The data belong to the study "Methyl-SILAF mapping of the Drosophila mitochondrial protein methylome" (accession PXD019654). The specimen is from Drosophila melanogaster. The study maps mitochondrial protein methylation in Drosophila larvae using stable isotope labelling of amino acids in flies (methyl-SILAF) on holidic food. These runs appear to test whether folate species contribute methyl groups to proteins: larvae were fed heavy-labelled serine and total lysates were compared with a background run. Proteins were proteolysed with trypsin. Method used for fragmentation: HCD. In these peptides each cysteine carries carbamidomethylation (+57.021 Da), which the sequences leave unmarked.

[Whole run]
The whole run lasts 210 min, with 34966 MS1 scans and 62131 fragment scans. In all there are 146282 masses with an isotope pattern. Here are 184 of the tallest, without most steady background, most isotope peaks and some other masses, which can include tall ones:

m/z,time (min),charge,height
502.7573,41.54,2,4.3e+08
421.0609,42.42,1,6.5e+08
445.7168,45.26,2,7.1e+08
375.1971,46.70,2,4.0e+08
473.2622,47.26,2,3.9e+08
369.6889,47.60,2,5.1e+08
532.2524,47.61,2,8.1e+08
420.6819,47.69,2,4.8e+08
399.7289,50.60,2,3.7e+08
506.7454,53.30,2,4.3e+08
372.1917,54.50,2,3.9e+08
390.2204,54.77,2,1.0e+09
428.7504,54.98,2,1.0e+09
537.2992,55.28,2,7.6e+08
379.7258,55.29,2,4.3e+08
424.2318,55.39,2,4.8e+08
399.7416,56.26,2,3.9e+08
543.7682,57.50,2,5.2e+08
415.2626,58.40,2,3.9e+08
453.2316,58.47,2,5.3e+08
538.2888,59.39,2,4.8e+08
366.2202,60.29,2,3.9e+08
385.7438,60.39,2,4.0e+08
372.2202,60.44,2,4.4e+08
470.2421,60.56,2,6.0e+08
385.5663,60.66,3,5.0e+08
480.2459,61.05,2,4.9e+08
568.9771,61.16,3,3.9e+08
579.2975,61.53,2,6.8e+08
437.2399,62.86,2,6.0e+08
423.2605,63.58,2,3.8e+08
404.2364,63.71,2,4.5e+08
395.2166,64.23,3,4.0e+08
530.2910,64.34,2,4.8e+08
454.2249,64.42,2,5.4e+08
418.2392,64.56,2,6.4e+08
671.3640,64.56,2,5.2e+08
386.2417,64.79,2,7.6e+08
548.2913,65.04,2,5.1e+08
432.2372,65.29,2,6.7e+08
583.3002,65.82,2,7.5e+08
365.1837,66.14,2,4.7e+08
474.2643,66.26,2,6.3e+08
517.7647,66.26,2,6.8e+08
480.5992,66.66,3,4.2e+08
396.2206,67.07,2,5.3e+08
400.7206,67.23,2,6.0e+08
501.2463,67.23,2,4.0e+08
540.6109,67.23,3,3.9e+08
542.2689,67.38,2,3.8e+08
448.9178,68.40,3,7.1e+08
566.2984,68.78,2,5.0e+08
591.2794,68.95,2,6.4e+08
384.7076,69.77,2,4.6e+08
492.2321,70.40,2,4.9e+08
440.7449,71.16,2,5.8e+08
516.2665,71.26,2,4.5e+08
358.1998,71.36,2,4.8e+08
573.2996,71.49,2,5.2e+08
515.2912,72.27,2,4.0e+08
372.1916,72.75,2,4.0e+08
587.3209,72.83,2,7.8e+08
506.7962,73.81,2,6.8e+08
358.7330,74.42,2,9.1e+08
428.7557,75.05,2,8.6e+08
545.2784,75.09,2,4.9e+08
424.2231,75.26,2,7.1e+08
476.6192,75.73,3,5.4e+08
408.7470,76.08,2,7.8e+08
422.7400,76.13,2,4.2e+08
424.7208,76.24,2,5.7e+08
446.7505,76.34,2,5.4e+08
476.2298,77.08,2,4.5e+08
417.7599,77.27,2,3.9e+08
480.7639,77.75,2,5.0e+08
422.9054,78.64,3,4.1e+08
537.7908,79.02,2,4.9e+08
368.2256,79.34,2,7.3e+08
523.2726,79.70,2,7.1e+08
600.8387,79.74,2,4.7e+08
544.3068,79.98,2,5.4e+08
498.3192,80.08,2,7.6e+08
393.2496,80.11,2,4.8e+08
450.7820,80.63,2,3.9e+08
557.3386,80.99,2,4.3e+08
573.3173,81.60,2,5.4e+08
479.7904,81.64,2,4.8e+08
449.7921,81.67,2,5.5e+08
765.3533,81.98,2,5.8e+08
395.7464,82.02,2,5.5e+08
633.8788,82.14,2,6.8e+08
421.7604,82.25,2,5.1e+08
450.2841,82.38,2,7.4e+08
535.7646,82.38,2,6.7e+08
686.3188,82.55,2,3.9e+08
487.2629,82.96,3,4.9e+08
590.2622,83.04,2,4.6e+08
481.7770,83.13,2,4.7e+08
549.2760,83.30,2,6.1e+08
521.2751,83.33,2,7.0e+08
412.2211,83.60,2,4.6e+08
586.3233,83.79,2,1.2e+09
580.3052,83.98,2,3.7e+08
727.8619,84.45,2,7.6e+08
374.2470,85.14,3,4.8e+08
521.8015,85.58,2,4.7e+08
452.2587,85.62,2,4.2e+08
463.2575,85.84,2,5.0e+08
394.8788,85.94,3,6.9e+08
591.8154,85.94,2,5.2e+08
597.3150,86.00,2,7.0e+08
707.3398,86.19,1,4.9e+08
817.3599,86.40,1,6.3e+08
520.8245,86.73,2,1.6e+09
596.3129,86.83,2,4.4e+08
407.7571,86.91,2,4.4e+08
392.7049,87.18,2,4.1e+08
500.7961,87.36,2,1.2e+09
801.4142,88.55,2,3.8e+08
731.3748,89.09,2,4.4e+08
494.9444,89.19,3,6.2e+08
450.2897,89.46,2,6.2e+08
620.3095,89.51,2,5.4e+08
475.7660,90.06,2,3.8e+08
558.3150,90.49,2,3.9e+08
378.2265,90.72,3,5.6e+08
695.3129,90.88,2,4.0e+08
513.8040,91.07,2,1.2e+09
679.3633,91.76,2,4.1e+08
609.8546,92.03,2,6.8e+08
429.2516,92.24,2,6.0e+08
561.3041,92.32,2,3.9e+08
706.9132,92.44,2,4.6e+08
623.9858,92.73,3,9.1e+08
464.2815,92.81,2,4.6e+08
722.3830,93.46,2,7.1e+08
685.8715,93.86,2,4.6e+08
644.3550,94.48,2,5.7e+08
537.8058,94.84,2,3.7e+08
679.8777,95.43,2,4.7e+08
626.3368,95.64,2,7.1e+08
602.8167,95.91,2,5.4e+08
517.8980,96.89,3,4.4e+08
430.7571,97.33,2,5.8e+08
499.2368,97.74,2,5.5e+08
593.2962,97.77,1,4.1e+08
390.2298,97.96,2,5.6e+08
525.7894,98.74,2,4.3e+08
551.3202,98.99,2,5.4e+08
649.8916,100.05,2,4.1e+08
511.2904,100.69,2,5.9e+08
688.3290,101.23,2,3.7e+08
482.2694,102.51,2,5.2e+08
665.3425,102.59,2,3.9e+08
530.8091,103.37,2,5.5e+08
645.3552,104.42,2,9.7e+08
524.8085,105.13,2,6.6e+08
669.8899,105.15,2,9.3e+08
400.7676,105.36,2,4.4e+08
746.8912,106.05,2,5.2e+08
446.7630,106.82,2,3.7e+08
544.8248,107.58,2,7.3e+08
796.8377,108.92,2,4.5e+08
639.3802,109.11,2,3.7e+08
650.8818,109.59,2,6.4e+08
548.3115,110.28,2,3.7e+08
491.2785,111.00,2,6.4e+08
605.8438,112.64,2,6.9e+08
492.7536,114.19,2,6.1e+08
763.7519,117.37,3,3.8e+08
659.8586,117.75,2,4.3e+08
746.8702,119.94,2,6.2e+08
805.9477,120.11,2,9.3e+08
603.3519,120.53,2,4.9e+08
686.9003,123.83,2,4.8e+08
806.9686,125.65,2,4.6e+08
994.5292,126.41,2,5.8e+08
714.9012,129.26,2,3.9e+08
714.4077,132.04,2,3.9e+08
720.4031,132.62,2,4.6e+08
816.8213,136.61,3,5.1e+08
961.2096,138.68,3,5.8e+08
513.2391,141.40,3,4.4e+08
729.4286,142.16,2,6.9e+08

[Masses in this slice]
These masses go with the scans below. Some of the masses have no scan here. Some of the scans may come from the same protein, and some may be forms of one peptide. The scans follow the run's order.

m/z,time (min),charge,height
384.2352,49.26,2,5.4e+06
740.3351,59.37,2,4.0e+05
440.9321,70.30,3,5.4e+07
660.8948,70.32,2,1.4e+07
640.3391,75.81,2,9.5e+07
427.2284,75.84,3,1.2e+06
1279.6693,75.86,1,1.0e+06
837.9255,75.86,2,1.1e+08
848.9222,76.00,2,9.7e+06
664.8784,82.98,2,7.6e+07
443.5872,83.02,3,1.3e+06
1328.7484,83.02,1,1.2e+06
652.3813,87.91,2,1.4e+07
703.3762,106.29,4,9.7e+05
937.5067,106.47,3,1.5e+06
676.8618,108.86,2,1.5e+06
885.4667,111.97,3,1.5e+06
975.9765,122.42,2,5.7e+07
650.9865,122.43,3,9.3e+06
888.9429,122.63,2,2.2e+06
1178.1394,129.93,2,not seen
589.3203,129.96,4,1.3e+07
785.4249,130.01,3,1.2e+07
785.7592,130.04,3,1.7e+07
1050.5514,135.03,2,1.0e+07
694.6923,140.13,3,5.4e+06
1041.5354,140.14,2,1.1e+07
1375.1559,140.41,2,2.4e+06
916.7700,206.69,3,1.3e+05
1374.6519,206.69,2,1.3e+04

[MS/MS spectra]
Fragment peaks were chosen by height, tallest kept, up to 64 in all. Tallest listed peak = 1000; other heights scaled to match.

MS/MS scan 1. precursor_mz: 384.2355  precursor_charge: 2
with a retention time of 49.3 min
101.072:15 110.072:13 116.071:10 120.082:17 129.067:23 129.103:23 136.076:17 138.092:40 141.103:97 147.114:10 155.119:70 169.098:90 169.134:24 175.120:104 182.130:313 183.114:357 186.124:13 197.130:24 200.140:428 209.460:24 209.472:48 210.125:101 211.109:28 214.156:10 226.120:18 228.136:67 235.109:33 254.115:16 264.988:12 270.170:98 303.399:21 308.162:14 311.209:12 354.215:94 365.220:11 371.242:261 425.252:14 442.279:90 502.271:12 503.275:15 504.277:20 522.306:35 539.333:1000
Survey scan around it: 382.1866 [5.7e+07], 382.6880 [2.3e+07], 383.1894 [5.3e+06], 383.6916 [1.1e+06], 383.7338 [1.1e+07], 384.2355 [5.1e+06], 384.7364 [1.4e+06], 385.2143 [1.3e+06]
Candidate peptides:
  QVPAPVR via the M+1 peak, 0.95
From: aldehyde dehydrogenase (NAD(+)) (Aldh7A1, Q8SXQ1)
Fragment ions: y1+ at 175.120; y3+ at 371.242; y4+ at 442.279; y5+ at 539.333; y5++ at 270.170; b2+ at 228.136; y3-NH3+ at 354.215; y4-NH3+ at 425.252; y5-NH3+ at 522.306; b2-H2O+ at 210.125; b2-NH3+ at 211.109; b3-NH3+ at 308.162; a1+ at 101.072; a2+ at 200.140; int PA-CO at 141.103; int PA at 169.098; int VP-CO at 169.134; int VP at 197.130; int VPAP at 365.220

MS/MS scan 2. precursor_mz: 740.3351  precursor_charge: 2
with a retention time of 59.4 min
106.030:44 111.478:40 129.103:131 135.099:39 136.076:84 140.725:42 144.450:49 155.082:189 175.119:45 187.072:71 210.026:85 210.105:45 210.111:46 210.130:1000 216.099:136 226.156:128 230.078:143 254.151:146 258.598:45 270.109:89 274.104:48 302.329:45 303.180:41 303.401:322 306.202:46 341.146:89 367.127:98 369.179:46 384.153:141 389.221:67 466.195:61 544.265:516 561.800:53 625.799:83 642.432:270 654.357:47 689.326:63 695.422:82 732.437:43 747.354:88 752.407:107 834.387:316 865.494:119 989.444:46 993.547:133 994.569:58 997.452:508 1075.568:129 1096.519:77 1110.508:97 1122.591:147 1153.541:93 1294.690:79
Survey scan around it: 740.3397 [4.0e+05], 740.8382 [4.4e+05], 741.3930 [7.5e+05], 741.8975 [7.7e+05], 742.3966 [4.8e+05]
Candidate peptides:
  DNPGVYSGQW(ox)QGR, 0.70
From: aldehyde dehydrogenase (NAD(+)) (Aldh7A1, Q8SXQ1), if the peptide is right
Fragment ions: y1+ at 175.119; y6+ at 747.354; y7+ at 834.387; y8+ at 997.452; y9+ at 1096.519; y10+ at 1153.541; y11++ at 625.799; b2+ at 230.078; b4+ at 384.153; y4-H2O+ at 544.265; b4-NH3+ at 367.127; b5-NH3+ at 466.195; int PGV at 254.151; imm Y at 136.076

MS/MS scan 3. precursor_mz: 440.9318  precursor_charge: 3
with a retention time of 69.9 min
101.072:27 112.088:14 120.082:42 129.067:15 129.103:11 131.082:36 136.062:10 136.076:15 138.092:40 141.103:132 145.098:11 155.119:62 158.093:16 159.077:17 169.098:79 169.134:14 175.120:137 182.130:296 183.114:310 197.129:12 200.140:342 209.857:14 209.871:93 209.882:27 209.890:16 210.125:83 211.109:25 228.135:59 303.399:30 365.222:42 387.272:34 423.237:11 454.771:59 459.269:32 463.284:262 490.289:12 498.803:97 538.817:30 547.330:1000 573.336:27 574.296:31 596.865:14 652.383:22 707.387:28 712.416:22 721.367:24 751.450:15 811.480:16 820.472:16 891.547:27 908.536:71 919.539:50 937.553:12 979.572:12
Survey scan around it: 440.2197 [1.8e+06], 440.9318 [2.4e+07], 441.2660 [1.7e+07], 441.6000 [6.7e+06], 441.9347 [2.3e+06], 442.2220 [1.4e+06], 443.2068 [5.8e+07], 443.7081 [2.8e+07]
Candidate peptides:
  QVPAPVRGEIVR, 0.99
From: aldehyde dehydrogenase (NAD(+)) (Aldh7A1, Q8SXQ1)
Fragment ions: y1+ at 175.120; y3+ at 387.272; y5+ at 573.336; y6++ at 365.222; y8++ at 463.284; y9++ at 498.803; y10++ at 547.330; y11++ at 596.865; b2+ at 228.135; y1-NH3+ at 158.093; y6-NH3+ at 712.416; y7-NH3+ at 811.480; y8-NH3+ at 908.536; y8-NH3++ at 454.771; y9-NH3+ at 979.572; y9-NH3++ at 490.289; y10-NH3++ at 538.817; b2-H2O+ at 210.125; b2-NH3+ at 211.109; a1+ at 101.072; a2+ at 200.140; int PA-CO at 141.103; int PA at 169.098; int VP-CO at 169.134; int VP at 197.129; int PVRGEI at 652.383; imm R-NH3 at 112.088

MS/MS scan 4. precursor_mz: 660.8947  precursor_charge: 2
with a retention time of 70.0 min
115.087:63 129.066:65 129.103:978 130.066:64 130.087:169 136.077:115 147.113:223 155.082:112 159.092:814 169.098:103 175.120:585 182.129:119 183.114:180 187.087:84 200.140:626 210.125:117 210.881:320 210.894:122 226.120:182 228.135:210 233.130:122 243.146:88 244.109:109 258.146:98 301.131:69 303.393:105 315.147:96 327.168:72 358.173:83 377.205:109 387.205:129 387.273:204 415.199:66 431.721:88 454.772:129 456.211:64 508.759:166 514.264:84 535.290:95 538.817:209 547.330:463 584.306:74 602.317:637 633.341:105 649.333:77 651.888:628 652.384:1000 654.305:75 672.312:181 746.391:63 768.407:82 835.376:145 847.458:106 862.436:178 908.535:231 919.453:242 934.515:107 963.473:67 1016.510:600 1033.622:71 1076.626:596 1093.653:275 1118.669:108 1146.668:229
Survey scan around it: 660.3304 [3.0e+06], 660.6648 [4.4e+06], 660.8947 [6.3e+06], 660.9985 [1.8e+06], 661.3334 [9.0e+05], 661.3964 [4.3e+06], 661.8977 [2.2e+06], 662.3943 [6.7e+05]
Same neutral mass as scan 3, at another charge and at about the same time. Shared peaks include that scan's b2+, y1+, y3+ and y10++.
Candidate peptides:
  QVPAPVRGEIVR, 0.90
From: aldehyde dehydrogenase (NAD(+)) (Aldh7A1, Q8SXQ1)
Fragment ions: y1+ at 175.120; y3+ at 387.273; y10+ at 1093.653; y10++ at 547.330; b2+ at 228.135; b9+ at 934.515; b11+ at 1146.668; y8-NH3+ at 908.535; y8-NH3++ at 454.772; y10-NH3+ at 1076.626; y10-NH3++ at 538.817; b2-H2O+ at 210.125; a2+ at 200.140; a11+ at 1118.669; parent-H2O++ at 651.888; parent-NH3++ at 652.384; int PA at 169.098

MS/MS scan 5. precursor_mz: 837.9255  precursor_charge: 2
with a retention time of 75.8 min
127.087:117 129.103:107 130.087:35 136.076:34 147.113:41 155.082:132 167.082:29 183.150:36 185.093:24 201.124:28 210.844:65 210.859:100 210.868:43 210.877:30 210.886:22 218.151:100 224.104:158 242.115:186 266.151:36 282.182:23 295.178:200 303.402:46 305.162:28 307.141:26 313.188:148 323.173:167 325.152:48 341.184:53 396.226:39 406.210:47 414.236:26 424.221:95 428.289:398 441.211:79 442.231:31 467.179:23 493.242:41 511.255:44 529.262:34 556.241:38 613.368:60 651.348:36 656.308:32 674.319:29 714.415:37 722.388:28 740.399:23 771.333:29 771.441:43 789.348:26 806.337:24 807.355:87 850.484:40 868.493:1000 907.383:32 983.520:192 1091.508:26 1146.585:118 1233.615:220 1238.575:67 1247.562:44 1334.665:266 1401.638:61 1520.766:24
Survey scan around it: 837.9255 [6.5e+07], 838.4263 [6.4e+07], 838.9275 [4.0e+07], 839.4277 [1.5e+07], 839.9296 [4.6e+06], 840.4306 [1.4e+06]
Candidate peptides:
  GPSVTSYDPGTGQPIAK, 0.99
From: aldehyde dehydrogenase (NAD(+)) (Aldh7A1, Q8SXQ1)
Fragment ions: y1+ at 147.113; y2+ at 218.151; y4+ at 428.289; y6+ at 613.368; y7+ at 714.415; y8+ at 771.441; y9+ at 868.493; y10+ at 983.520; y11+ at 1146.585; y12+ at 1233.615; y13+ at 1334.665; y15+ at 1520.766; b2+ at 155.082; b3+ at 242.115; b4+ at 341.184; b5+ at 442.231; b6+ at 529.262; b8+ at 807.355; b13+ at 1247.562; y1-H2O+ at 129.103; y1-NH3+ at 130.087; y2-NH3+ at 201.124; y9-H2O+ at 850.484; b3-H2O+ at 224.104; b4-H2O+ at 323.173; b5-H2O+ at 424.221; b6-H2O+ at 511.255; b7-H2O+ at 674.319; b8-H2O+ at 789.348; a2+ at 127.087; a4+ at 313.188; a5+ at 414.236; int PS-H2O at 167.082; int PS at 185.093; int PIA at 282.182; int GQPI at 396.226; int PGTGQ at 441.211; int TSYD at 467.179; imm Y at 136.076

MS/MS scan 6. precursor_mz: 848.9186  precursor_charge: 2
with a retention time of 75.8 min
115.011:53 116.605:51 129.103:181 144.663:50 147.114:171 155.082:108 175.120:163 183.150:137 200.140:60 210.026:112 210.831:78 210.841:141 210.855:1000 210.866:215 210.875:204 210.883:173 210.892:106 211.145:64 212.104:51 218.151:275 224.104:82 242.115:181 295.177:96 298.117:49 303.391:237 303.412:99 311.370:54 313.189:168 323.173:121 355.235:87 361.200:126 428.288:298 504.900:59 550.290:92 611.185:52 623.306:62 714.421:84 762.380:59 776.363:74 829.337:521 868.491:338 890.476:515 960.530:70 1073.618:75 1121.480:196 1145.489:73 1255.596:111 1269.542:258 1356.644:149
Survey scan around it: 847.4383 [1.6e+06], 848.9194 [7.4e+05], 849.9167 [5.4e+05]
Compared with scan 5, the neutral mass is about 21.99 Da heavier. Recurring here: that scan's b2+, b3+, y1+, y2+, y4+, y7+ and y9+. Shifted by that mass: scan 5's b8+ to 829.337, b13+ to 1269.542, y12+ to 1255.596, y13+ to 1356.644.
Candidate peptides:
  GPSVTSYDPGTGQPIAK plus a sodium ion in place of a proton (+21.982 Da), site not determined, 0.90
From: aldehyde dehydrogenase (NAD(+)) (Aldh7A1, Q8SXQ1)
Fragment ions: y1+ at 147.114; y2+ at 218.151; y4+ at 428.288; y7+ at 714.421; y9+ at 868.491; y12+ at 1255.596; y13+ at 1356.644; b2+ at 155.082; b3+ at 242.115; b8+ at 829.337; b13+ at 1269.542; y1-H2O+ at 129.103; y2-H2O+ at 200.140; b3-H2O+ at 224.104; b4-H2O+ at 323.173

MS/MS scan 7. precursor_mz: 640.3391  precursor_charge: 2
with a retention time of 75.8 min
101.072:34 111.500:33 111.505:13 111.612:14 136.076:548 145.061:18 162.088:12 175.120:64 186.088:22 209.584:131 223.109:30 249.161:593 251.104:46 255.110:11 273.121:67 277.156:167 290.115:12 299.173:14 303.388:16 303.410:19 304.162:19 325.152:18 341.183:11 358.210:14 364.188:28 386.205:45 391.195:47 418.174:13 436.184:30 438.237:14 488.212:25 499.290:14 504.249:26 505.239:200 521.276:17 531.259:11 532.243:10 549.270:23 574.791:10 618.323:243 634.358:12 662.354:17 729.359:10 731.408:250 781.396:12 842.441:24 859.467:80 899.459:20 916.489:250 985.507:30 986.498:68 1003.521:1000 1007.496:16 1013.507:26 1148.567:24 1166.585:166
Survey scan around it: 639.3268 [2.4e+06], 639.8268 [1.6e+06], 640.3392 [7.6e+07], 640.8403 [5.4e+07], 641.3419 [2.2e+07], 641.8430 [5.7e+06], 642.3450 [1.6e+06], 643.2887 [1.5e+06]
Candidate peptides:
  IYSGQLINSER, 0.99
From: aldehyde dehydrogenase (NAD(+)) (Aldh7A1, Q8SXQ1)
Fragment ions: y1+ at 175.120; y2+ at 304.162; y3+ at 391.195; y4+ at 505.239; y5+ at 618.323; y6+ at 731.408; y7+ at 859.467; y8+ at 916.489; y9+ at 1003.521; y10+ at 1166.585; b2+ at 277.156; b3+ at 364.188; b5+ at 549.270; b6+ at 662.354; y4-NH3+ at 488.212; y7-NH3+ at 842.441; y8-NH3+ at 899.459; y9-H2O+ at 985.507; y9-NH3+ at 986.498; y10-H2O+ at 1148.567; y10-H2O++ at 574.791; b5-H2O+ at 531.259; b5-NH3+ at 532.243; a2+ at 249.161; a5+ at 521.276; a6+ at 634.358; int SG at 145.061; int GQ at 186.088; int YS-CO at 223.109; int YS at 251.104; int SGQ-H2O at 255.110; int SGQ at 273.121; int GQL at 299.173; int SGQL at 386.205; int YSGQ at 436.184; imm Q at 101.072; imm Y at 136.076

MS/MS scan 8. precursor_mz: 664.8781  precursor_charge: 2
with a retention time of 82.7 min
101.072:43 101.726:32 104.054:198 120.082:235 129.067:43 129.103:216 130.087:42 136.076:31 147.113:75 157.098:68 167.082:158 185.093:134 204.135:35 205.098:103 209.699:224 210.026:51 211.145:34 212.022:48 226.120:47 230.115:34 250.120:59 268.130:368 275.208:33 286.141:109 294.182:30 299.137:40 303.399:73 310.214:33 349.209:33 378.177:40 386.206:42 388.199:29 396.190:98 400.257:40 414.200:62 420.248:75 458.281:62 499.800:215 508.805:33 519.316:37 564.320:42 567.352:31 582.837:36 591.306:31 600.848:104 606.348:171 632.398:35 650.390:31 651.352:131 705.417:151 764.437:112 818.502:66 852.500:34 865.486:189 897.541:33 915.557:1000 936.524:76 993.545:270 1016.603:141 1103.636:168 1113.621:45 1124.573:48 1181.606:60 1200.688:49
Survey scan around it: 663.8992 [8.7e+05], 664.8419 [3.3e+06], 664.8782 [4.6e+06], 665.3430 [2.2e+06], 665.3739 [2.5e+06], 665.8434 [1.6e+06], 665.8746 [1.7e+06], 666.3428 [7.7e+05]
Candidate peptides:
  GAPSTPLVSVATTK, 0.99
From: aldehyde dehydrogenase (NAD(+)) (Aldh7A1, Q8SXQ1)
Fragment ions: y1+ at 147.113; y3+ at 349.209; y4+ at 420.248; y5+ at 519.316; y6+ at 606.348; y7+ at 705.417; y8+ at 818.502; y9+ at 915.557; y9++ at 458.281; y10+ at 1016.603; y10++ at 508.805; y11+ at 1103.636; y12+ at 1200.688; y12++ at 600.848; b2+ at 129.067; b3+ at 226.120; b5+ at 414.200; y1-H2O+ at 129.103; y1-NH3+ at 130.087; y9-H2O+ at 897.541; y10-H2O++ at 499.800; b5-H2O+ at 396.190; a2+ at 101.072; a5+ at 386.206; int PS-CO at 157.098; int PS-H2O at 167.082; int PS at 185.093; int PL at 211.145; int PST-H2O at 268.130; int PST at 286.141; int PLV at 310.214; int PLVSVA at 567.352

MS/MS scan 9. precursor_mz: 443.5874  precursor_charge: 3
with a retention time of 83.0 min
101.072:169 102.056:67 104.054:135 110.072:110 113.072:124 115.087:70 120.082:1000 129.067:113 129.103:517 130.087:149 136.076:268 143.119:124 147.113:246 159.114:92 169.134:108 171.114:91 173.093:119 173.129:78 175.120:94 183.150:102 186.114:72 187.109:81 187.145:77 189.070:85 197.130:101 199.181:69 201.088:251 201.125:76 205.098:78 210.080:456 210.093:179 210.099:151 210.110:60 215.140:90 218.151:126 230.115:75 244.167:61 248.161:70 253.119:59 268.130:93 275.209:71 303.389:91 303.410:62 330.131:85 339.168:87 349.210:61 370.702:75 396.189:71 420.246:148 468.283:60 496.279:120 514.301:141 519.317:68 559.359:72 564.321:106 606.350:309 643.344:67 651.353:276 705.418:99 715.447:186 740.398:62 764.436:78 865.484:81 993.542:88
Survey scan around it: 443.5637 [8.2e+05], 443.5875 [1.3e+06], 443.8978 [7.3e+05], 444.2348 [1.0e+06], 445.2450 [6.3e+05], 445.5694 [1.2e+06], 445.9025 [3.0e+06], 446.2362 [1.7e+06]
The same neutral mass as scan 8, at another charge and at about the same time. Recurring here: that scan's b2+, y1+, y3+, y4+, y5+, y6+ and y7+.
Candidate peptides:
  GAPSTPLVSVATTK, 0.99
From: aldehyde dehydrogenase (NAD(+)) (Aldh7A1, Q8SXQ1)
Fragment ions: y1+ at 147.113; y2+ at 248.161; y3+ at 349.210; y4+ at 420.246; y5+ at 519.317; y6+ at 606.350; y7+ at 705.418; b2+ at 129.067; y1-H2O+ at 129.103; y1-NH3+ at 130.087; b5-H2O+ at 396.189; a2+ at 101.072
Further peaks fit a co-eluting peptide: FGMGATLSGTMKK (3+), giving b2+ at 205.098; y2+ at 275.209; y5+ at 564.321; y6+ at 651.353; y7+ at 764.436; y8+ at 865.484; y10+ at 993.542

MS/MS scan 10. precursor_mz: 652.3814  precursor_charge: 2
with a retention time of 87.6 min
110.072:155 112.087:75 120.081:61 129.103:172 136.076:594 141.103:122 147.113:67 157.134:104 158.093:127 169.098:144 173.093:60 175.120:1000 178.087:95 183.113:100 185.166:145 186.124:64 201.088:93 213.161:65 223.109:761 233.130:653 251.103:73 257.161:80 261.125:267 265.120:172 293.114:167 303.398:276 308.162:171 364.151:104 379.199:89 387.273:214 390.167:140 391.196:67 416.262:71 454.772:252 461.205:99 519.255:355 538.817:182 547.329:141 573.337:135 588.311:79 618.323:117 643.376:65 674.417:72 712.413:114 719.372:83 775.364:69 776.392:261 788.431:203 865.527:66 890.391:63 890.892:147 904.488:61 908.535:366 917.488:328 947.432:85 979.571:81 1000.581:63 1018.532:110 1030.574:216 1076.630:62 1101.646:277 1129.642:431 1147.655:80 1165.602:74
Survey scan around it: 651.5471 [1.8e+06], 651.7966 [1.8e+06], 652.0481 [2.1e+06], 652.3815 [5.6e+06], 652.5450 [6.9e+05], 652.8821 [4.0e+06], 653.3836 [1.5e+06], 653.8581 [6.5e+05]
Relative to scan 3, this peptide measures about 17.03 Da lighter. Recurring here: that scan's y1+, y3+, y5+ and y10++.
Candidate peptides:
  (pyro)-QVPAPVRGEIVR, 0.99
From: aldehyde dehydrogenase (NAD(+)) (Aldh7A1, Q8SXQ1)
Fragment ions: y1+ at 175.120; y3+ at 387.273; y5+ at 573.337; y10++ at 547.329; b3+ at 308.162; b4+ at 379.199; b9+ at 917.488; b10+ at 1030.574; b11+ at 1129.642; y1-NH3+ at 158.093; y2-NH3+ at 257.161; y6-NH3+ at 712.413; y8-NH3+ at 908.535; y8-NH3++ at 454.772; y9-NH3+ at 979.571; y10-NH3+ at 1076.630; y10-NH3++ at 538.817; a2+ at 183.113; a11+ at 1101.646; parent-H2O++ at 643.376; imm R-NH3 at 112.087

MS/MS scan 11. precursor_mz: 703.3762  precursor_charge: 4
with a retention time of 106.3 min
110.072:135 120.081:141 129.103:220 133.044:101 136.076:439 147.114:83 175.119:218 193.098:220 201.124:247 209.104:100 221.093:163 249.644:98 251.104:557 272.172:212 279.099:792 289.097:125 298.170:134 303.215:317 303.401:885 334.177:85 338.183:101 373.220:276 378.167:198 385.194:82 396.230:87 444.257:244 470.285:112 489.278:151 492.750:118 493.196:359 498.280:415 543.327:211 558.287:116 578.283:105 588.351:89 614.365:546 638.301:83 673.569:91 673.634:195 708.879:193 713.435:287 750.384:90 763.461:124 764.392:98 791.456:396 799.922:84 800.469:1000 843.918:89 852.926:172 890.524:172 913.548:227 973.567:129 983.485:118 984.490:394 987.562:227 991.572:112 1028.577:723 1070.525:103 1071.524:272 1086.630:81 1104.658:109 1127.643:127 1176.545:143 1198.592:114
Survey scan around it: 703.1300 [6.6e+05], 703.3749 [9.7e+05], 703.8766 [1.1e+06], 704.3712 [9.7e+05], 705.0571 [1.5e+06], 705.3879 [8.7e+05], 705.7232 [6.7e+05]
Candidate peptides:
  RNNLPPVVTLCQGGTDVGQTLVADKR via the M+2 peak, 0.75
  RNNLPPVVTLCQ(deam)GGTDVGQTLVADKR via the M+1 peak, 0.10
The 1 Da shift has two readings: isotope or deamidation.
From: aldehyde dehydrogenase (NAD(+)) (Aldh7A1, Q8SXQ1)
Fragment ions for the leading candidate: y1+ at 175.119; y2+ at 303.215; y4+ at 489.278; y5+ at 588.351; y9+ at 987.562; y10+ at 1086.630; y14++ at 708.879; y16++ at 852.926; b3+ at 385.194; b4+ at 498.280; b4++ at 249.644; b5++ at 298.170; b7+ at 791.456; b7++ at 396.230; b8+ at 890.524; b9+ at 991.572; b10+ at 1104.658; y15-NH3++ at 764.392; y16-H2O++ at 843.918; b6-NH3++ at 338.183; b9-H2O+ at 973.567; a4+ at 470.285; a7+ at 763.461; imm C(cam) at 133.044

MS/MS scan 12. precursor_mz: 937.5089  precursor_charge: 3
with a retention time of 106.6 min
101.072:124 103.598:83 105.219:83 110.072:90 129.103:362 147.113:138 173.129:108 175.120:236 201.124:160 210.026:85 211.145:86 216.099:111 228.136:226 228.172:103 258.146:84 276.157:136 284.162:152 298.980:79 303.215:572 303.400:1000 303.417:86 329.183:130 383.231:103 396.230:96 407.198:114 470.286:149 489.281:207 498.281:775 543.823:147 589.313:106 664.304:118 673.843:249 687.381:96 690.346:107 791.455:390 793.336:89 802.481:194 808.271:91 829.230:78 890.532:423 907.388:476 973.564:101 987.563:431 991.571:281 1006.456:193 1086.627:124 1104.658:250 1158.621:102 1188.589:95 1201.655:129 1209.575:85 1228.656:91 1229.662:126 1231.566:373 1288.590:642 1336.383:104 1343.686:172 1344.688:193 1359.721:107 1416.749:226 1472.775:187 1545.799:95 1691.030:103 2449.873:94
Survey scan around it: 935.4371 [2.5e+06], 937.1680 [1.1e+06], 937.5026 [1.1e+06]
Candidate peptides:
  RNNLPPVVTLCQGGTDVGQTLVADKR via the M+2 peak, 0.98
From: aldehyde dehydrogenase (NAD(+)) (Aldh7A1, Q8SXQ1)
Fragment ions: y1+ at 175.120; y2+ at 303.215; y4+ at 489.281; y7+ at 802.481; y9+ at 987.563; y10+ at 1086.627; y10++ at 543.823; y11+ at 1201.655; y13+ at 1359.721; y14+ at 1416.749; b4+ at 498.281; b7+ at 791.455; b7++ at 396.230; b8+ at 890.532; b9+ at 991.571; b10+ at 1104.658; b9-H2O+ at 973.564; a4+ at 470.286; int GGT at 216.099; imm Q at 101.072

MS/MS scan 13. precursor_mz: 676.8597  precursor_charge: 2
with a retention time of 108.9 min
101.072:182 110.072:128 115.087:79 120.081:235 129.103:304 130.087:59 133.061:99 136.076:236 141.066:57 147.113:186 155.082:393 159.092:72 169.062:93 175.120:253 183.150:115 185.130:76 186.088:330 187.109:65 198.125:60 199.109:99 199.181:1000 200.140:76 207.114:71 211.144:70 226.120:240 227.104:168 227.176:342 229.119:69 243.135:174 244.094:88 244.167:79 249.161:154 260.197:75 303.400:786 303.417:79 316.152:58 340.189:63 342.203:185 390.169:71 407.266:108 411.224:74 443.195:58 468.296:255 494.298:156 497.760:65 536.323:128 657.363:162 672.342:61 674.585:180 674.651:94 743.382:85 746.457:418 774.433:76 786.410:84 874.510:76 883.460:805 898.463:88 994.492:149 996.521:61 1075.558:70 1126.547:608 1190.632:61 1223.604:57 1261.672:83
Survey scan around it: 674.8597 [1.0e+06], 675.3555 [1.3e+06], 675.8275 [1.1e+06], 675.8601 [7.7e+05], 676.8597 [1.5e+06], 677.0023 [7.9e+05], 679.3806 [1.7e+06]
Candidate peptides:
  LIDQPEYSFLK, 0.99
From: aldehyde dehydrogenase (NAD(+)) (Aldh7A1, Q8SXQ1)
Fragment ions: y1+ at 147.113; y2+ at 260.197; y3+ at 407.266; y4+ at 494.298; y5+ at 657.363; y6+ at 786.410; y7+ at 883.460; y9+ at 1126.547; b2+ at 227.176; b3+ at 342.203; y1-H2O+ at 129.103; y1-NH3+ at 130.087; y8-NH3+ at 994.492; a2+ at 199.181; int PEY at 390.169; imm Q at 101.072; imm F at 120.081; imm Y at 136.076

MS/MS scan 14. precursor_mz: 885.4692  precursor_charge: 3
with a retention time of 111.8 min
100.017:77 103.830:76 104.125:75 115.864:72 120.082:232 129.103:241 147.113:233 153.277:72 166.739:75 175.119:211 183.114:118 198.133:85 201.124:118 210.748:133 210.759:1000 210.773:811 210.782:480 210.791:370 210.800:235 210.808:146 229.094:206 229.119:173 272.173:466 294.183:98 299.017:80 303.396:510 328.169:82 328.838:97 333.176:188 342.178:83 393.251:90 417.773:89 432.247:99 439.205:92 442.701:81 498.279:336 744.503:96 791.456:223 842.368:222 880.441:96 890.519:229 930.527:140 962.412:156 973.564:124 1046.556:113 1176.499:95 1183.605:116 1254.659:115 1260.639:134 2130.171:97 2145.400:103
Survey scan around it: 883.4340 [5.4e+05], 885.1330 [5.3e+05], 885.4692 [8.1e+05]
Candidate peptides:
  RNNLPPVVTLCQGGTDVGQTLVADK via the M+2 peak, 0.90
From: aldehyde dehydrogenase (NAD(+)) (Aldh7A1, Q8SXQ1)
Fragment ions: y1+ at 147.113; y3+ at 333.176; y4+ at 432.247; y9+ at 930.527; y13+ at 1260.639; b4+ at 498.279; b7+ at 791.456; b8+ at 890.519; y1-H2O+ at 129.103; b9-H2O+ at 973.564

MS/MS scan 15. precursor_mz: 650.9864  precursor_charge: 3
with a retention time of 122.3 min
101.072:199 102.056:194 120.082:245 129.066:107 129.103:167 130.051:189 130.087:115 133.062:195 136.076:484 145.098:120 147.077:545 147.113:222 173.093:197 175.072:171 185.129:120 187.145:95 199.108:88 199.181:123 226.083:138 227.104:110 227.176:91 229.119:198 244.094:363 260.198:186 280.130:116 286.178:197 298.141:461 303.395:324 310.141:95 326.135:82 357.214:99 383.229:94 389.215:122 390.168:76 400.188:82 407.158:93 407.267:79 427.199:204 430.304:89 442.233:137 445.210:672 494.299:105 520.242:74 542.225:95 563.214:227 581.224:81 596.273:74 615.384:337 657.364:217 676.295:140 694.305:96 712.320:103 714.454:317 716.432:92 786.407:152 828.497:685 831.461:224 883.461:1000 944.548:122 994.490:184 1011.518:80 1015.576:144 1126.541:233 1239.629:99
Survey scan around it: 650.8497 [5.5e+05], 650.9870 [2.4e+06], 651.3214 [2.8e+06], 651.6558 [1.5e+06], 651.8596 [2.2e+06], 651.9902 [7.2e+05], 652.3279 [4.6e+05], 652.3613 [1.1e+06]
Relative to scan 13, this peptide measures about 598.23 Da heavier. Shared peaks include scan 13's y1+, y2+, y3+, y4+, y5+, y6+, y7+ and y9+.
Candidate peptides:
  SSSSSYLIDQPEYSFLK, 0.99
From: aldehyde dehydrogenase (NAD(+)) (Aldh7A1, Q8SXQ1)
Fragment ions: y1+ at 147.113; y2+ at 260.198; y3+ at 407.267; y4+ at 494.299; y5+ at 657.364; y6+ at 786.407; y7+ at 883.461; y7++ at 442.233; y8+ at 1011.518; y9+ at 1126.541; y10+ at 1239.629; b2+ at 175.072; b7+ at 712.320; y1-H2O+ at 129.103; y1-NH3+ at 130.087; y8-NH3+ at 994.490; b3-H2O+ at 244.094; b6-H2O+ at 581.224; b7-H2O+ at 694.305; a2+ at 147.077; int PEY at 390.168; imm Q at 101.072; imm E at 102.056; imm F at 120.082; imm Y at 136.076

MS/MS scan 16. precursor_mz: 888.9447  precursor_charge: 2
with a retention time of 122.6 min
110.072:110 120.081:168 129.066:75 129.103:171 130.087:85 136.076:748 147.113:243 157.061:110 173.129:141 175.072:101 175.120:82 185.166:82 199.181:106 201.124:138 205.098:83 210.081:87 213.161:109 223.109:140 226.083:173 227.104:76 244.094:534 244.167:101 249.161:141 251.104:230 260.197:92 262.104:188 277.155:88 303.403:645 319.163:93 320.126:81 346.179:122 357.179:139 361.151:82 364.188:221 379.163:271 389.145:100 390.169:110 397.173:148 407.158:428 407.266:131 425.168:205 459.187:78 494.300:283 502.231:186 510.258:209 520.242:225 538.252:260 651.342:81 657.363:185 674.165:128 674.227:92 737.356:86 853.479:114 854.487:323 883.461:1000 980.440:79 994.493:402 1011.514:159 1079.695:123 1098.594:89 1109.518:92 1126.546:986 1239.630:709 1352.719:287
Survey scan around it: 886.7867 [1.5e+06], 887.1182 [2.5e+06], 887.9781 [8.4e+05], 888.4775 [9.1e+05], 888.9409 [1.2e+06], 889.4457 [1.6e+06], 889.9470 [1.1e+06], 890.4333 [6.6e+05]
Compared with scan 15, this peptide measures about 174.06 Da lighter. Shared peaks include scan 15's y2+, y3+, y4+, y5+, y7+, y8+, y9+ and y10+. Shifted by that mass: scan 15's b7+ to 538.252 (b5+ here).
Candidate peptides:
  SSSYLIDQPEYSFLK, 0.99
From: aldehyde dehydrogenase (NAD(+)) (Aldh7A1, Q8SXQ1)
Fragment ions: y1+ at 147.113; y2+ at 260.197; y3+ at 407.266; y4+ at 494.300; y5+ at 657.363; y7+ at 883.461; y8+ at 1011.514; y9+ at 1126.546; y10+ at 1239.630; y11+ at 1352.719; b2+ at 175.072; b3+ at 262.104; b4+ at 425.168; b5+ at 538.252; b6+ at 651.342; y1-H2O+ at 129.103; y1-NH3+ at 130.087; y8-NH3+ at 994.493; y9-NH3+ at 1109.518; b2-H2O+ at 157.061; b3-H2O+ at 244.094; b4-H2O+ at 407.158; b5-H2O+ at 520.242; a4+ at 397.173; a5+ at 510.258; int SY-CO at 223.109; int PE at 227.104; int YL-CO at 249.161; int SY at 251.104; int YL at 277.155; int SYL-H2O at 346.179; int IDQ at 357.179; int SYL at 364.188; int PEY at 390.169; int PEYSFL at 737.356; imm F at 120.081; imm Y at 136.076

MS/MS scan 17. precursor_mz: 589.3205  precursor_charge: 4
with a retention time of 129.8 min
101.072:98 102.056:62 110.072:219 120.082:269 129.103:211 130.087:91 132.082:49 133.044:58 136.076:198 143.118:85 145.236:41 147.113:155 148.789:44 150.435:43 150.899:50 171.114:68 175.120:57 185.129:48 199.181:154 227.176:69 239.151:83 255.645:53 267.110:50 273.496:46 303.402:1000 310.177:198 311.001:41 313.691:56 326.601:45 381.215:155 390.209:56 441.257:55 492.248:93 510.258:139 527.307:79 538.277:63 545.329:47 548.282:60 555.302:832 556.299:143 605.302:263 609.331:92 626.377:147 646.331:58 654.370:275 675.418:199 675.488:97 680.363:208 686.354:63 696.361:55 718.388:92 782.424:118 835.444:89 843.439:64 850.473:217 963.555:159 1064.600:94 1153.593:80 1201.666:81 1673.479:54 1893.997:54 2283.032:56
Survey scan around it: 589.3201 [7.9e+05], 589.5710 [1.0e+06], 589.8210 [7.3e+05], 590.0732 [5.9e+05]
Candidate peptides:
  VRQGNVQELEHTIGLAVEAYK, 0.99
From: aldehyde dehydrogenase (NAD(+)) (Aldh7A1, Q8SXQ1)
Fragment ions: y1+ at 147.113; y2+ at 310.177; y3+ at 381.215; y4+ at 510.258; y5+ at 609.331; y6+ at 680.363; y8+ at 850.473; y9+ at 963.555; y10+ at 1064.600; y11+ at 1201.666; b4+ at 441.257; b5+ at 555.302; b6+ at 654.370; b7+ at 782.424; b10+ at 1153.593; b12++ at 696.361; y1-H2O+ at 129.103; y1-NH3+ at 130.087; y4-H2O+ at 492.248; b2-NH3+ at 239.151; b5-NH3+ at 538.277; a5+ at 527.307; a6+ at 626.377; int IG-CO at 143.118; int IG at 171.114; int LA at 185.129; int EH at 267.110; imm Q at 101.072; imm E at 102.056; imm H at 110.072; imm Y at 136.076
Further peaks fit a co-eluting peptide: MALDAALFGCIGTSGQR (3+), giving y1+ at 175.120; y5+ at 548.282; y6+ at 605.302; b7+ at 686.354; y7+ at 718.388

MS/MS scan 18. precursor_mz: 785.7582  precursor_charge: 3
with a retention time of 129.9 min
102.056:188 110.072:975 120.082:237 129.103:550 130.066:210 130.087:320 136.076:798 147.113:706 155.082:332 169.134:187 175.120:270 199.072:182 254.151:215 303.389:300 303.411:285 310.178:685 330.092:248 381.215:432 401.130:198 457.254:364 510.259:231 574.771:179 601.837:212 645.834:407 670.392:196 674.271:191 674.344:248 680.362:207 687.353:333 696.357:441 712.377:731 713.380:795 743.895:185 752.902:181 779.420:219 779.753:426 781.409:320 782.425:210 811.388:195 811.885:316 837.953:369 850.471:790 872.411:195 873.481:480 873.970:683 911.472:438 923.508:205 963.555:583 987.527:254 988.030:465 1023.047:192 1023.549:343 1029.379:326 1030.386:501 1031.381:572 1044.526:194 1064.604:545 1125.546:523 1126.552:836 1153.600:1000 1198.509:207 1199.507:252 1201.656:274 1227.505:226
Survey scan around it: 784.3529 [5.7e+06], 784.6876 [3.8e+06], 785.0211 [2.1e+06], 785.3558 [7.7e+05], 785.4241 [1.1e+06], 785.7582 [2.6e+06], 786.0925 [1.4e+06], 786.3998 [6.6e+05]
Candidate peptides:
  VRQGNVQELEHTIGLAVEAYK via the M+1 peak, 0.99
From: aldehyde dehydrogenase (NAD(+)) (Aldh7A1, Q8SXQ1)
Fragment ions: y1+ at 147.113; y2+ at 310.178; y3+ at 381.215; y4+ at 510.259; y6+ at 680.362; y8+ at 850.471; y9+ at 963.555; y10+ at 1064.604; y11+ at 1201.656; b7+ at 782.425; b8+ at 911.472; b10+ at 1153.600; b11++ at 645.834; b12++ at 696.357; b13++ at 752.902; b14++ at 781.409; b15++ at 837.953; b18++ at 987.527; b19++ at 1023.047; y1-H2O+ at 129.103; y1-NH3+ at 130.087; b12-H2O++ at 687.353; b13-H2O++ at 743.895; parent-H2O+++ at 779.420; parent-NH3+++ at 779.753; imm E at 102.056; imm H at 110.072; imm Y at 136.076; b18++ isotope at 988.030; b19++ isotope at 1023.549

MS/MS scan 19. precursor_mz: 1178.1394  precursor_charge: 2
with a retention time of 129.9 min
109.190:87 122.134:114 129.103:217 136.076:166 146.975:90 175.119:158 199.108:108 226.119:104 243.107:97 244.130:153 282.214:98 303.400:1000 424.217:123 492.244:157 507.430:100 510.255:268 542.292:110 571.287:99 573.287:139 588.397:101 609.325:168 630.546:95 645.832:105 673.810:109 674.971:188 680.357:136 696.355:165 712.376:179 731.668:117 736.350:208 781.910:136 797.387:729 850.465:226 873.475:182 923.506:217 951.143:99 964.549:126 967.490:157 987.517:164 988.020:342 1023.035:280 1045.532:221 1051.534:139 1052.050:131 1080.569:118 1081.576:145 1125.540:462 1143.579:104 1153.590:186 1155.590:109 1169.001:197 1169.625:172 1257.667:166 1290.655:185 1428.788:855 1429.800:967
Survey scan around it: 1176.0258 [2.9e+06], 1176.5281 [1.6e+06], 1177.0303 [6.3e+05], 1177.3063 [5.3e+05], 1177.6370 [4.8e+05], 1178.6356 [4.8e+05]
Candidate peptides:
  VRQGNVQELEHTIGLAVEAYK via the M+1 peak, 0.90
From: aldehyde dehydrogenase (NAD(+)) (Aldh7A1, Q8SXQ1)
Fragment ions: y4+ at 510.255; y5+ at 609.325; y6+ at 680.357; y8+ at 850.465; b10+ at 1153.590; b11+ at 1290.655; b11++ at 645.832; b12++ at 696.355; b16++ at 873.475; b18++ at 987.517; b19++ at 1023.035; y1-H2O+ at 129.103; y4-H2O+ at 492.244; imm Y at 136.076; b18++ isotope at 988.020

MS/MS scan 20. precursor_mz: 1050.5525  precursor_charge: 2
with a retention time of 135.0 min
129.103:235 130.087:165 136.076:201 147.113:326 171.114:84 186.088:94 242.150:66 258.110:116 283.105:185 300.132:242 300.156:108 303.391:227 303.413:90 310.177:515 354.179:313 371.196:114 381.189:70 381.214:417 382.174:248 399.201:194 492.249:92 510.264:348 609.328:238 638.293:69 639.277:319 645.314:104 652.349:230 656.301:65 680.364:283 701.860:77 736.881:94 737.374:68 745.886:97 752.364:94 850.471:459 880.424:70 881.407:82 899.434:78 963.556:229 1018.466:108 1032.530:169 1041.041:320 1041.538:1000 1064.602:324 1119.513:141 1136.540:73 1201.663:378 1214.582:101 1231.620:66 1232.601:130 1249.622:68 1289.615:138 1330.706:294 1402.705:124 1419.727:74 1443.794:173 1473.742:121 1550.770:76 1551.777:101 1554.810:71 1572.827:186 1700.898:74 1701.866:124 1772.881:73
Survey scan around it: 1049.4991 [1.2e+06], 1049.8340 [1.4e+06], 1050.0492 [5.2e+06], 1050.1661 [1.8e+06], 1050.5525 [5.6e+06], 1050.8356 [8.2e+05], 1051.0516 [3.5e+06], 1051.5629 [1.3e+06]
Candidate peptides:
  QGNVQELEHTIGLAVEAYK via the M+1 peak, 0.99
From: aldehyde dehydrogenase (NAD(+)) (Aldh7A1, Q8SXQ1)
Fragment ions: y1+ at 147.113; y2+ at 310.177; y3+ at 381.214; y5+ at 609.328; y6+ at 680.364; y8+ at 850.471; y9+ at 963.556; y10+ at 1064.602; y11+ at 1201.663; y12+ at 1330.706; y13+ at 1443.794; y14+ at 1572.827; y15+ at 1700.898; b2+ at 186.088; b3+ at 300.132; b4+ at 399.201; b6+ at 656.301; b10+ at 1136.540; b11+ at 1249.622; b13+ at 1419.727; b14++ at 745.886; y1-H2O+ at 129.103; y1-NH3+ at 130.087; y4-H2O+ at 492.249; y14-H2O+ at 1554.810; b3-NH3+ at 283.105; b4-H2O+ at 381.189; b4-NH3+ at 382.174; b6-H2O+ at 638.293; b6-NH3+ at 639.277; b7-NH3+ at 752.364; b8-H2O+ at 880.424; b8-NH3+ at 881.407; b9-NH3+ at 1018.466; b10-NH3+ at 1119.513; b11-H2O+ at 1231.620; b11-NH3+ at 1232.601; b12-NH3+ at 1289.615; b12-NH3++ at 645.314; b13-NH3+ at 1402.705; b13-NH3++ at 701.860; b14-NH3+ at 1473.742; b14-H2O++ at 736.881; b14-NH3++ at 737.374; b16-NH3+ at 1701.866; b17-NH3+ at 1772.881; parent-H2O++ at 1041.041; parent-NH3++ at 1041.538; int IG at 171.114; int GLA at 242.150; int QE at 258.110; int AVE at 300.156; int QEL at 371.196; imm Y at 136.076

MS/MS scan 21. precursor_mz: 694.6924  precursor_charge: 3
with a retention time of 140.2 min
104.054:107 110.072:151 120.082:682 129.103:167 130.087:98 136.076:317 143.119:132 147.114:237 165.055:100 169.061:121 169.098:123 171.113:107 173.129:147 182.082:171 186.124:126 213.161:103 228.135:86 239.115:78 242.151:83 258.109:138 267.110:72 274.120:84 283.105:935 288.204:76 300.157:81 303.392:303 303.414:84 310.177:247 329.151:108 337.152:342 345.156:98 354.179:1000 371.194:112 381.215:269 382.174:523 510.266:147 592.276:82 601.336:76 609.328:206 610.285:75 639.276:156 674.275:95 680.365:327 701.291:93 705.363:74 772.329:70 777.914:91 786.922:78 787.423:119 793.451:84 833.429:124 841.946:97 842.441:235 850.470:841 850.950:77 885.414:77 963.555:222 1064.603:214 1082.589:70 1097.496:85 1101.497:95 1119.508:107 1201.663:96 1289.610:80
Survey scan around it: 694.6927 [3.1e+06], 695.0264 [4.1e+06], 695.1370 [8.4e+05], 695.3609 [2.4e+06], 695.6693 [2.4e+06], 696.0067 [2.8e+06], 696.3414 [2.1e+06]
Relative to scan 17, this peptide measures about 272.20 Da lighter. Shared peaks include that scan's y2+, y3+, y5+, y6+, y8+, y9+, y10+ and y11+. Moved by the same mass: that scan's b4+ to 169.061 (b2+ here), b5+ to 283.105 (b3+ here), b6+ to 382.174 (b4+ here).
Candidate peptides:
  (pyro)-QGNVQELEHTIGLAVEAYK, 0.99
From: aldehyde dehydrogenase (NAD(+)) (Aldh7A1, Q8SXQ1)
Fragment ions: y1+ at 147.114; y2+ at 310.177; y3+ at 381.215; y5+ at 609.328; y6+ at 680.365; y7+ at 793.451; y8+ at 850.470; y9+ at 963.555; y10+ at 1064.603; y11+ at 1201.663; y11++ at 601.336; y14++ at 786.922; y15++ at 850.950; b2+ at 169.061; b3+ at 283.105; b4+ at 382.174; b6+ at 639.276; b10+ at 1119.508; b12+ at 1289.610; y1-H2O+ at 129.103; y1-NH3+ at 130.087; y15-H2O++ at 841.946; y15-NH3++ at 842.441; b10-H2O+ at 1101.497; a4+ at 354.179; int IG-CO at 143.119; int IG at 171.113; int VQ at 228.135; int HT at 239.115; int GLA at 242.151; int QE at 258.109; int EH at 267.110; int AVE at 300.157; int QEL at 371.194; imm H at 110.072; imm Y at 136.076; y14++ isotope at 787.423

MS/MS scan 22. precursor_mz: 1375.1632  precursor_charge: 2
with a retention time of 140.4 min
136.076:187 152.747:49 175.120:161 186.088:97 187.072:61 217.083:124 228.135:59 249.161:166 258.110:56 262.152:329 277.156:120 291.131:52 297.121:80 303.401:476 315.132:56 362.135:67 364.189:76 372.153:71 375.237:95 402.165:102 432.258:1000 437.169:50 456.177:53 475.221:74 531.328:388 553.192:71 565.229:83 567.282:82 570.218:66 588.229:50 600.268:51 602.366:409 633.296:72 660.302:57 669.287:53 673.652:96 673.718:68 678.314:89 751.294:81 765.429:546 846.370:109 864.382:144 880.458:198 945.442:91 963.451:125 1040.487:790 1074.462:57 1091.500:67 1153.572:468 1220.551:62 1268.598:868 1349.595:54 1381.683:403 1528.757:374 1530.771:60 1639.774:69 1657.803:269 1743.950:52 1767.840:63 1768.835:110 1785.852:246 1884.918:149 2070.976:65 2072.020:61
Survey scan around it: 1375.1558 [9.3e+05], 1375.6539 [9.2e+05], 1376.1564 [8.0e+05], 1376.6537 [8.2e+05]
Candidate peptides:
  IYSEGQGEVQEFIDICDYAVGLSR via the M+1 peak, 0.90
From: aldehyde dehydrogenase (NAD(+)) (Aldh7A1, Q8SXQ1)
Fragment ions: y1+ at 175.120; y2+ at 262.152; y3+ at 375.237; y4+ at 432.258; y5+ at 531.328; y6+ at 602.366; y7+ at 765.429; y8+ at 880.458; y9+ at 1040.487; y10+ at 1153.572; y11+ at 1268.598; y12+ at 1381.683; y13+ at 1528.757; y14+ at 1657.803; y15+ at 1785.852; y16+ at 1884.918; y18+ at 2070.976; b2+ at 277.156; b3+ at 364.189; b6+ at 678.314; b8+ at 864.382; b9+ at 963.451; b10+ at 1091.500; b11+ at 1220.551; y14-H2O+ at 1639.774; y15-H2O+ at 1767.840; y15-NH3+ at 1768.835; b4-H2O+ at 475.221; b6-H2O+ at 660.302; b8-H2O+ at 846.370; b9-H2O+ at 945.442; b12-H2O+ at 1349.595; a2+ at 249.161; int GQ at 186.088; int EG at 187.072; int SE at 217.083; int VQ at 228.135; int QE at 258.110; int EGQ-H2O at 297.121; int EGQ at 315.132; int EGQG at 372.153; int SEGQ at 402.165; int YSEG at 437.169; imm Y at 136.076

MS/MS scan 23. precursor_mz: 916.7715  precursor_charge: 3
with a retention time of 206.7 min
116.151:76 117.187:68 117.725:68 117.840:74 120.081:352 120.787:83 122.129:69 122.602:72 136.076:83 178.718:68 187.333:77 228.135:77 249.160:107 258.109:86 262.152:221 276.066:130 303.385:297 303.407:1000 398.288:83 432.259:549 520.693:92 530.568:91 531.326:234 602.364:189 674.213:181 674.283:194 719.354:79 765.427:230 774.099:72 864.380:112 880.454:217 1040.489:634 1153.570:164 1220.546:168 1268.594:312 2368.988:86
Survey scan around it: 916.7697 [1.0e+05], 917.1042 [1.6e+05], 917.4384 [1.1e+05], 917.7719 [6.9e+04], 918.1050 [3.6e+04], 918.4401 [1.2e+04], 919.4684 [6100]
Candidate peptides:
  IYSEGQGEVQEFIDICDYAVGLSR, 0.90
From: aldehyde dehydrogenase (NAD(+)) (Aldh7A1, Q8SXQ1)
Fragment ions: y2+ at 262.152; y4+ at 432.259; y5+ at 531.326; y6+ at 602.364; y7+ at 765.427; y8+ at 880.454; y9+ at 1040.489; y10+ at 1153.570; y11+ at 1268.594; b8+ at 864.380; b11+ at 1220.546; a2+ at 249.160; int VQ at 228.135; int QE at 258.109; int CD at 276.066; imm F at 120.081; imm Y at 136.076

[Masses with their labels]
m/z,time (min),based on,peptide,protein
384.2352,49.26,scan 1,QVPAPVR via the M+1 peak,Aldh7A1
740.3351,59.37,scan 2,DNPGVYSGQW(ox)QGR (uncertain),"Aldh7A1, if the peptide is right"
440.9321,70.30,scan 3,QVPAPVRGEIVR,Aldh7A1
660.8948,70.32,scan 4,QVPAPVRGEIVR,Aldh7A1
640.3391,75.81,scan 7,IYSGQLINSER,Aldh7A1
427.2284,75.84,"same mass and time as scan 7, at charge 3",IYSGQLINSER,Aldh7A1
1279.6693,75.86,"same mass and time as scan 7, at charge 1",IYSGQLINSER,Aldh7A1
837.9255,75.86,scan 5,GPSVTSYDPGTGQPIAK,Aldh7A1
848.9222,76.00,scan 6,GPSVTSYDPGTGQPIAK with a sodium ion in place of a proton (+21.982 Da) (unlocalised),Aldh7A1
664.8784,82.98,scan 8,GAPSTPLVSVATTK,Aldh7A1
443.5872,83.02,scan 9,GAPSTPLVSVATTK,Aldh7A1
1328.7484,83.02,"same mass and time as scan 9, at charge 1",GAPSTPLVSVATTK,Aldh7A1
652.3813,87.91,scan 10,(pyro)-QVPAPVRGEIVR,Aldh7A1
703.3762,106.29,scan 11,RNNLPPVVTLCQGGTDVGQTLVADKR via the M+2 peak (uncertain),Aldh7A1
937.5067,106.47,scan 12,RNNLPPVVTLCQGGTDVGQTLVADKR via the M+2 peak,Aldh7A1
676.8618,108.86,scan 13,LIDQPEYSFLK,Aldh7A1
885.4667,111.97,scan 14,RNNLPPVVTLCQGGTDVGQTLVADK via the M+2 peak,Aldh7A1
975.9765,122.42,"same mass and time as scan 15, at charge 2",SSSSSYLIDQPEYSFLK,Aldh7A1
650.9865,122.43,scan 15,SSSSSYLIDQPEYSFLK,Aldh7A1
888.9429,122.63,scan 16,SSSYLIDQPEYSFLK,Aldh7A1
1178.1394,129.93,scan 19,VRQGNVQELEHTIGLAVEAYK via the M+1 peak,Aldh7A1
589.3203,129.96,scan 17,VRQGNVQELEHTIGLAVEAYK,Aldh7A1
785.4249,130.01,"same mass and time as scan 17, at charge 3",VRQGNVQELEHTIGLAVEAYK,Aldh7A1
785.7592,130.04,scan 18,VRQGNVQELEHTIGLAVEAYK via the M+1 peak,Aldh7A1
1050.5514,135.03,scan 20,QGNVQELEHTIGLAVEAYK via the M+1 peak,Aldh7A1
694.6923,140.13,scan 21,(pyro)-QGNVQELEHTIGLAVEAYK,Aldh7A1
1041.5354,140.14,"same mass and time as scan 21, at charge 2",(pyro)-QGNVQELEHTIGLAVEAYK,Aldh7A1
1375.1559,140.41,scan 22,IYSEGQGEVQEFIDICDYAVGLSR via the M+1 peak,Aldh7A1
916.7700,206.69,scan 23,IYSEGQGEVQEFIDICDYAVGLSR,Aldh7A1
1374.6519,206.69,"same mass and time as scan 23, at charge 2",IYSEGQGEVQEFIDICDYAVGLSR,Aldh7A1

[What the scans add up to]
- Scans 1, 3, 4, 5, 6, 7, 8, 9, 10, 11, 12, 13, 14, 15, 16, 17, 18, 19, 20, 21, 22 and 23: 13 peptides of aldehyde dehydrogenase (NAD(+)) (Aldh7A1, Q8SXQ1). These scans cover residues 25-41, 61-98, 102-113, 137-171, 217-230 and 238-263 of its 540 residues. Scan 2 may belong here too.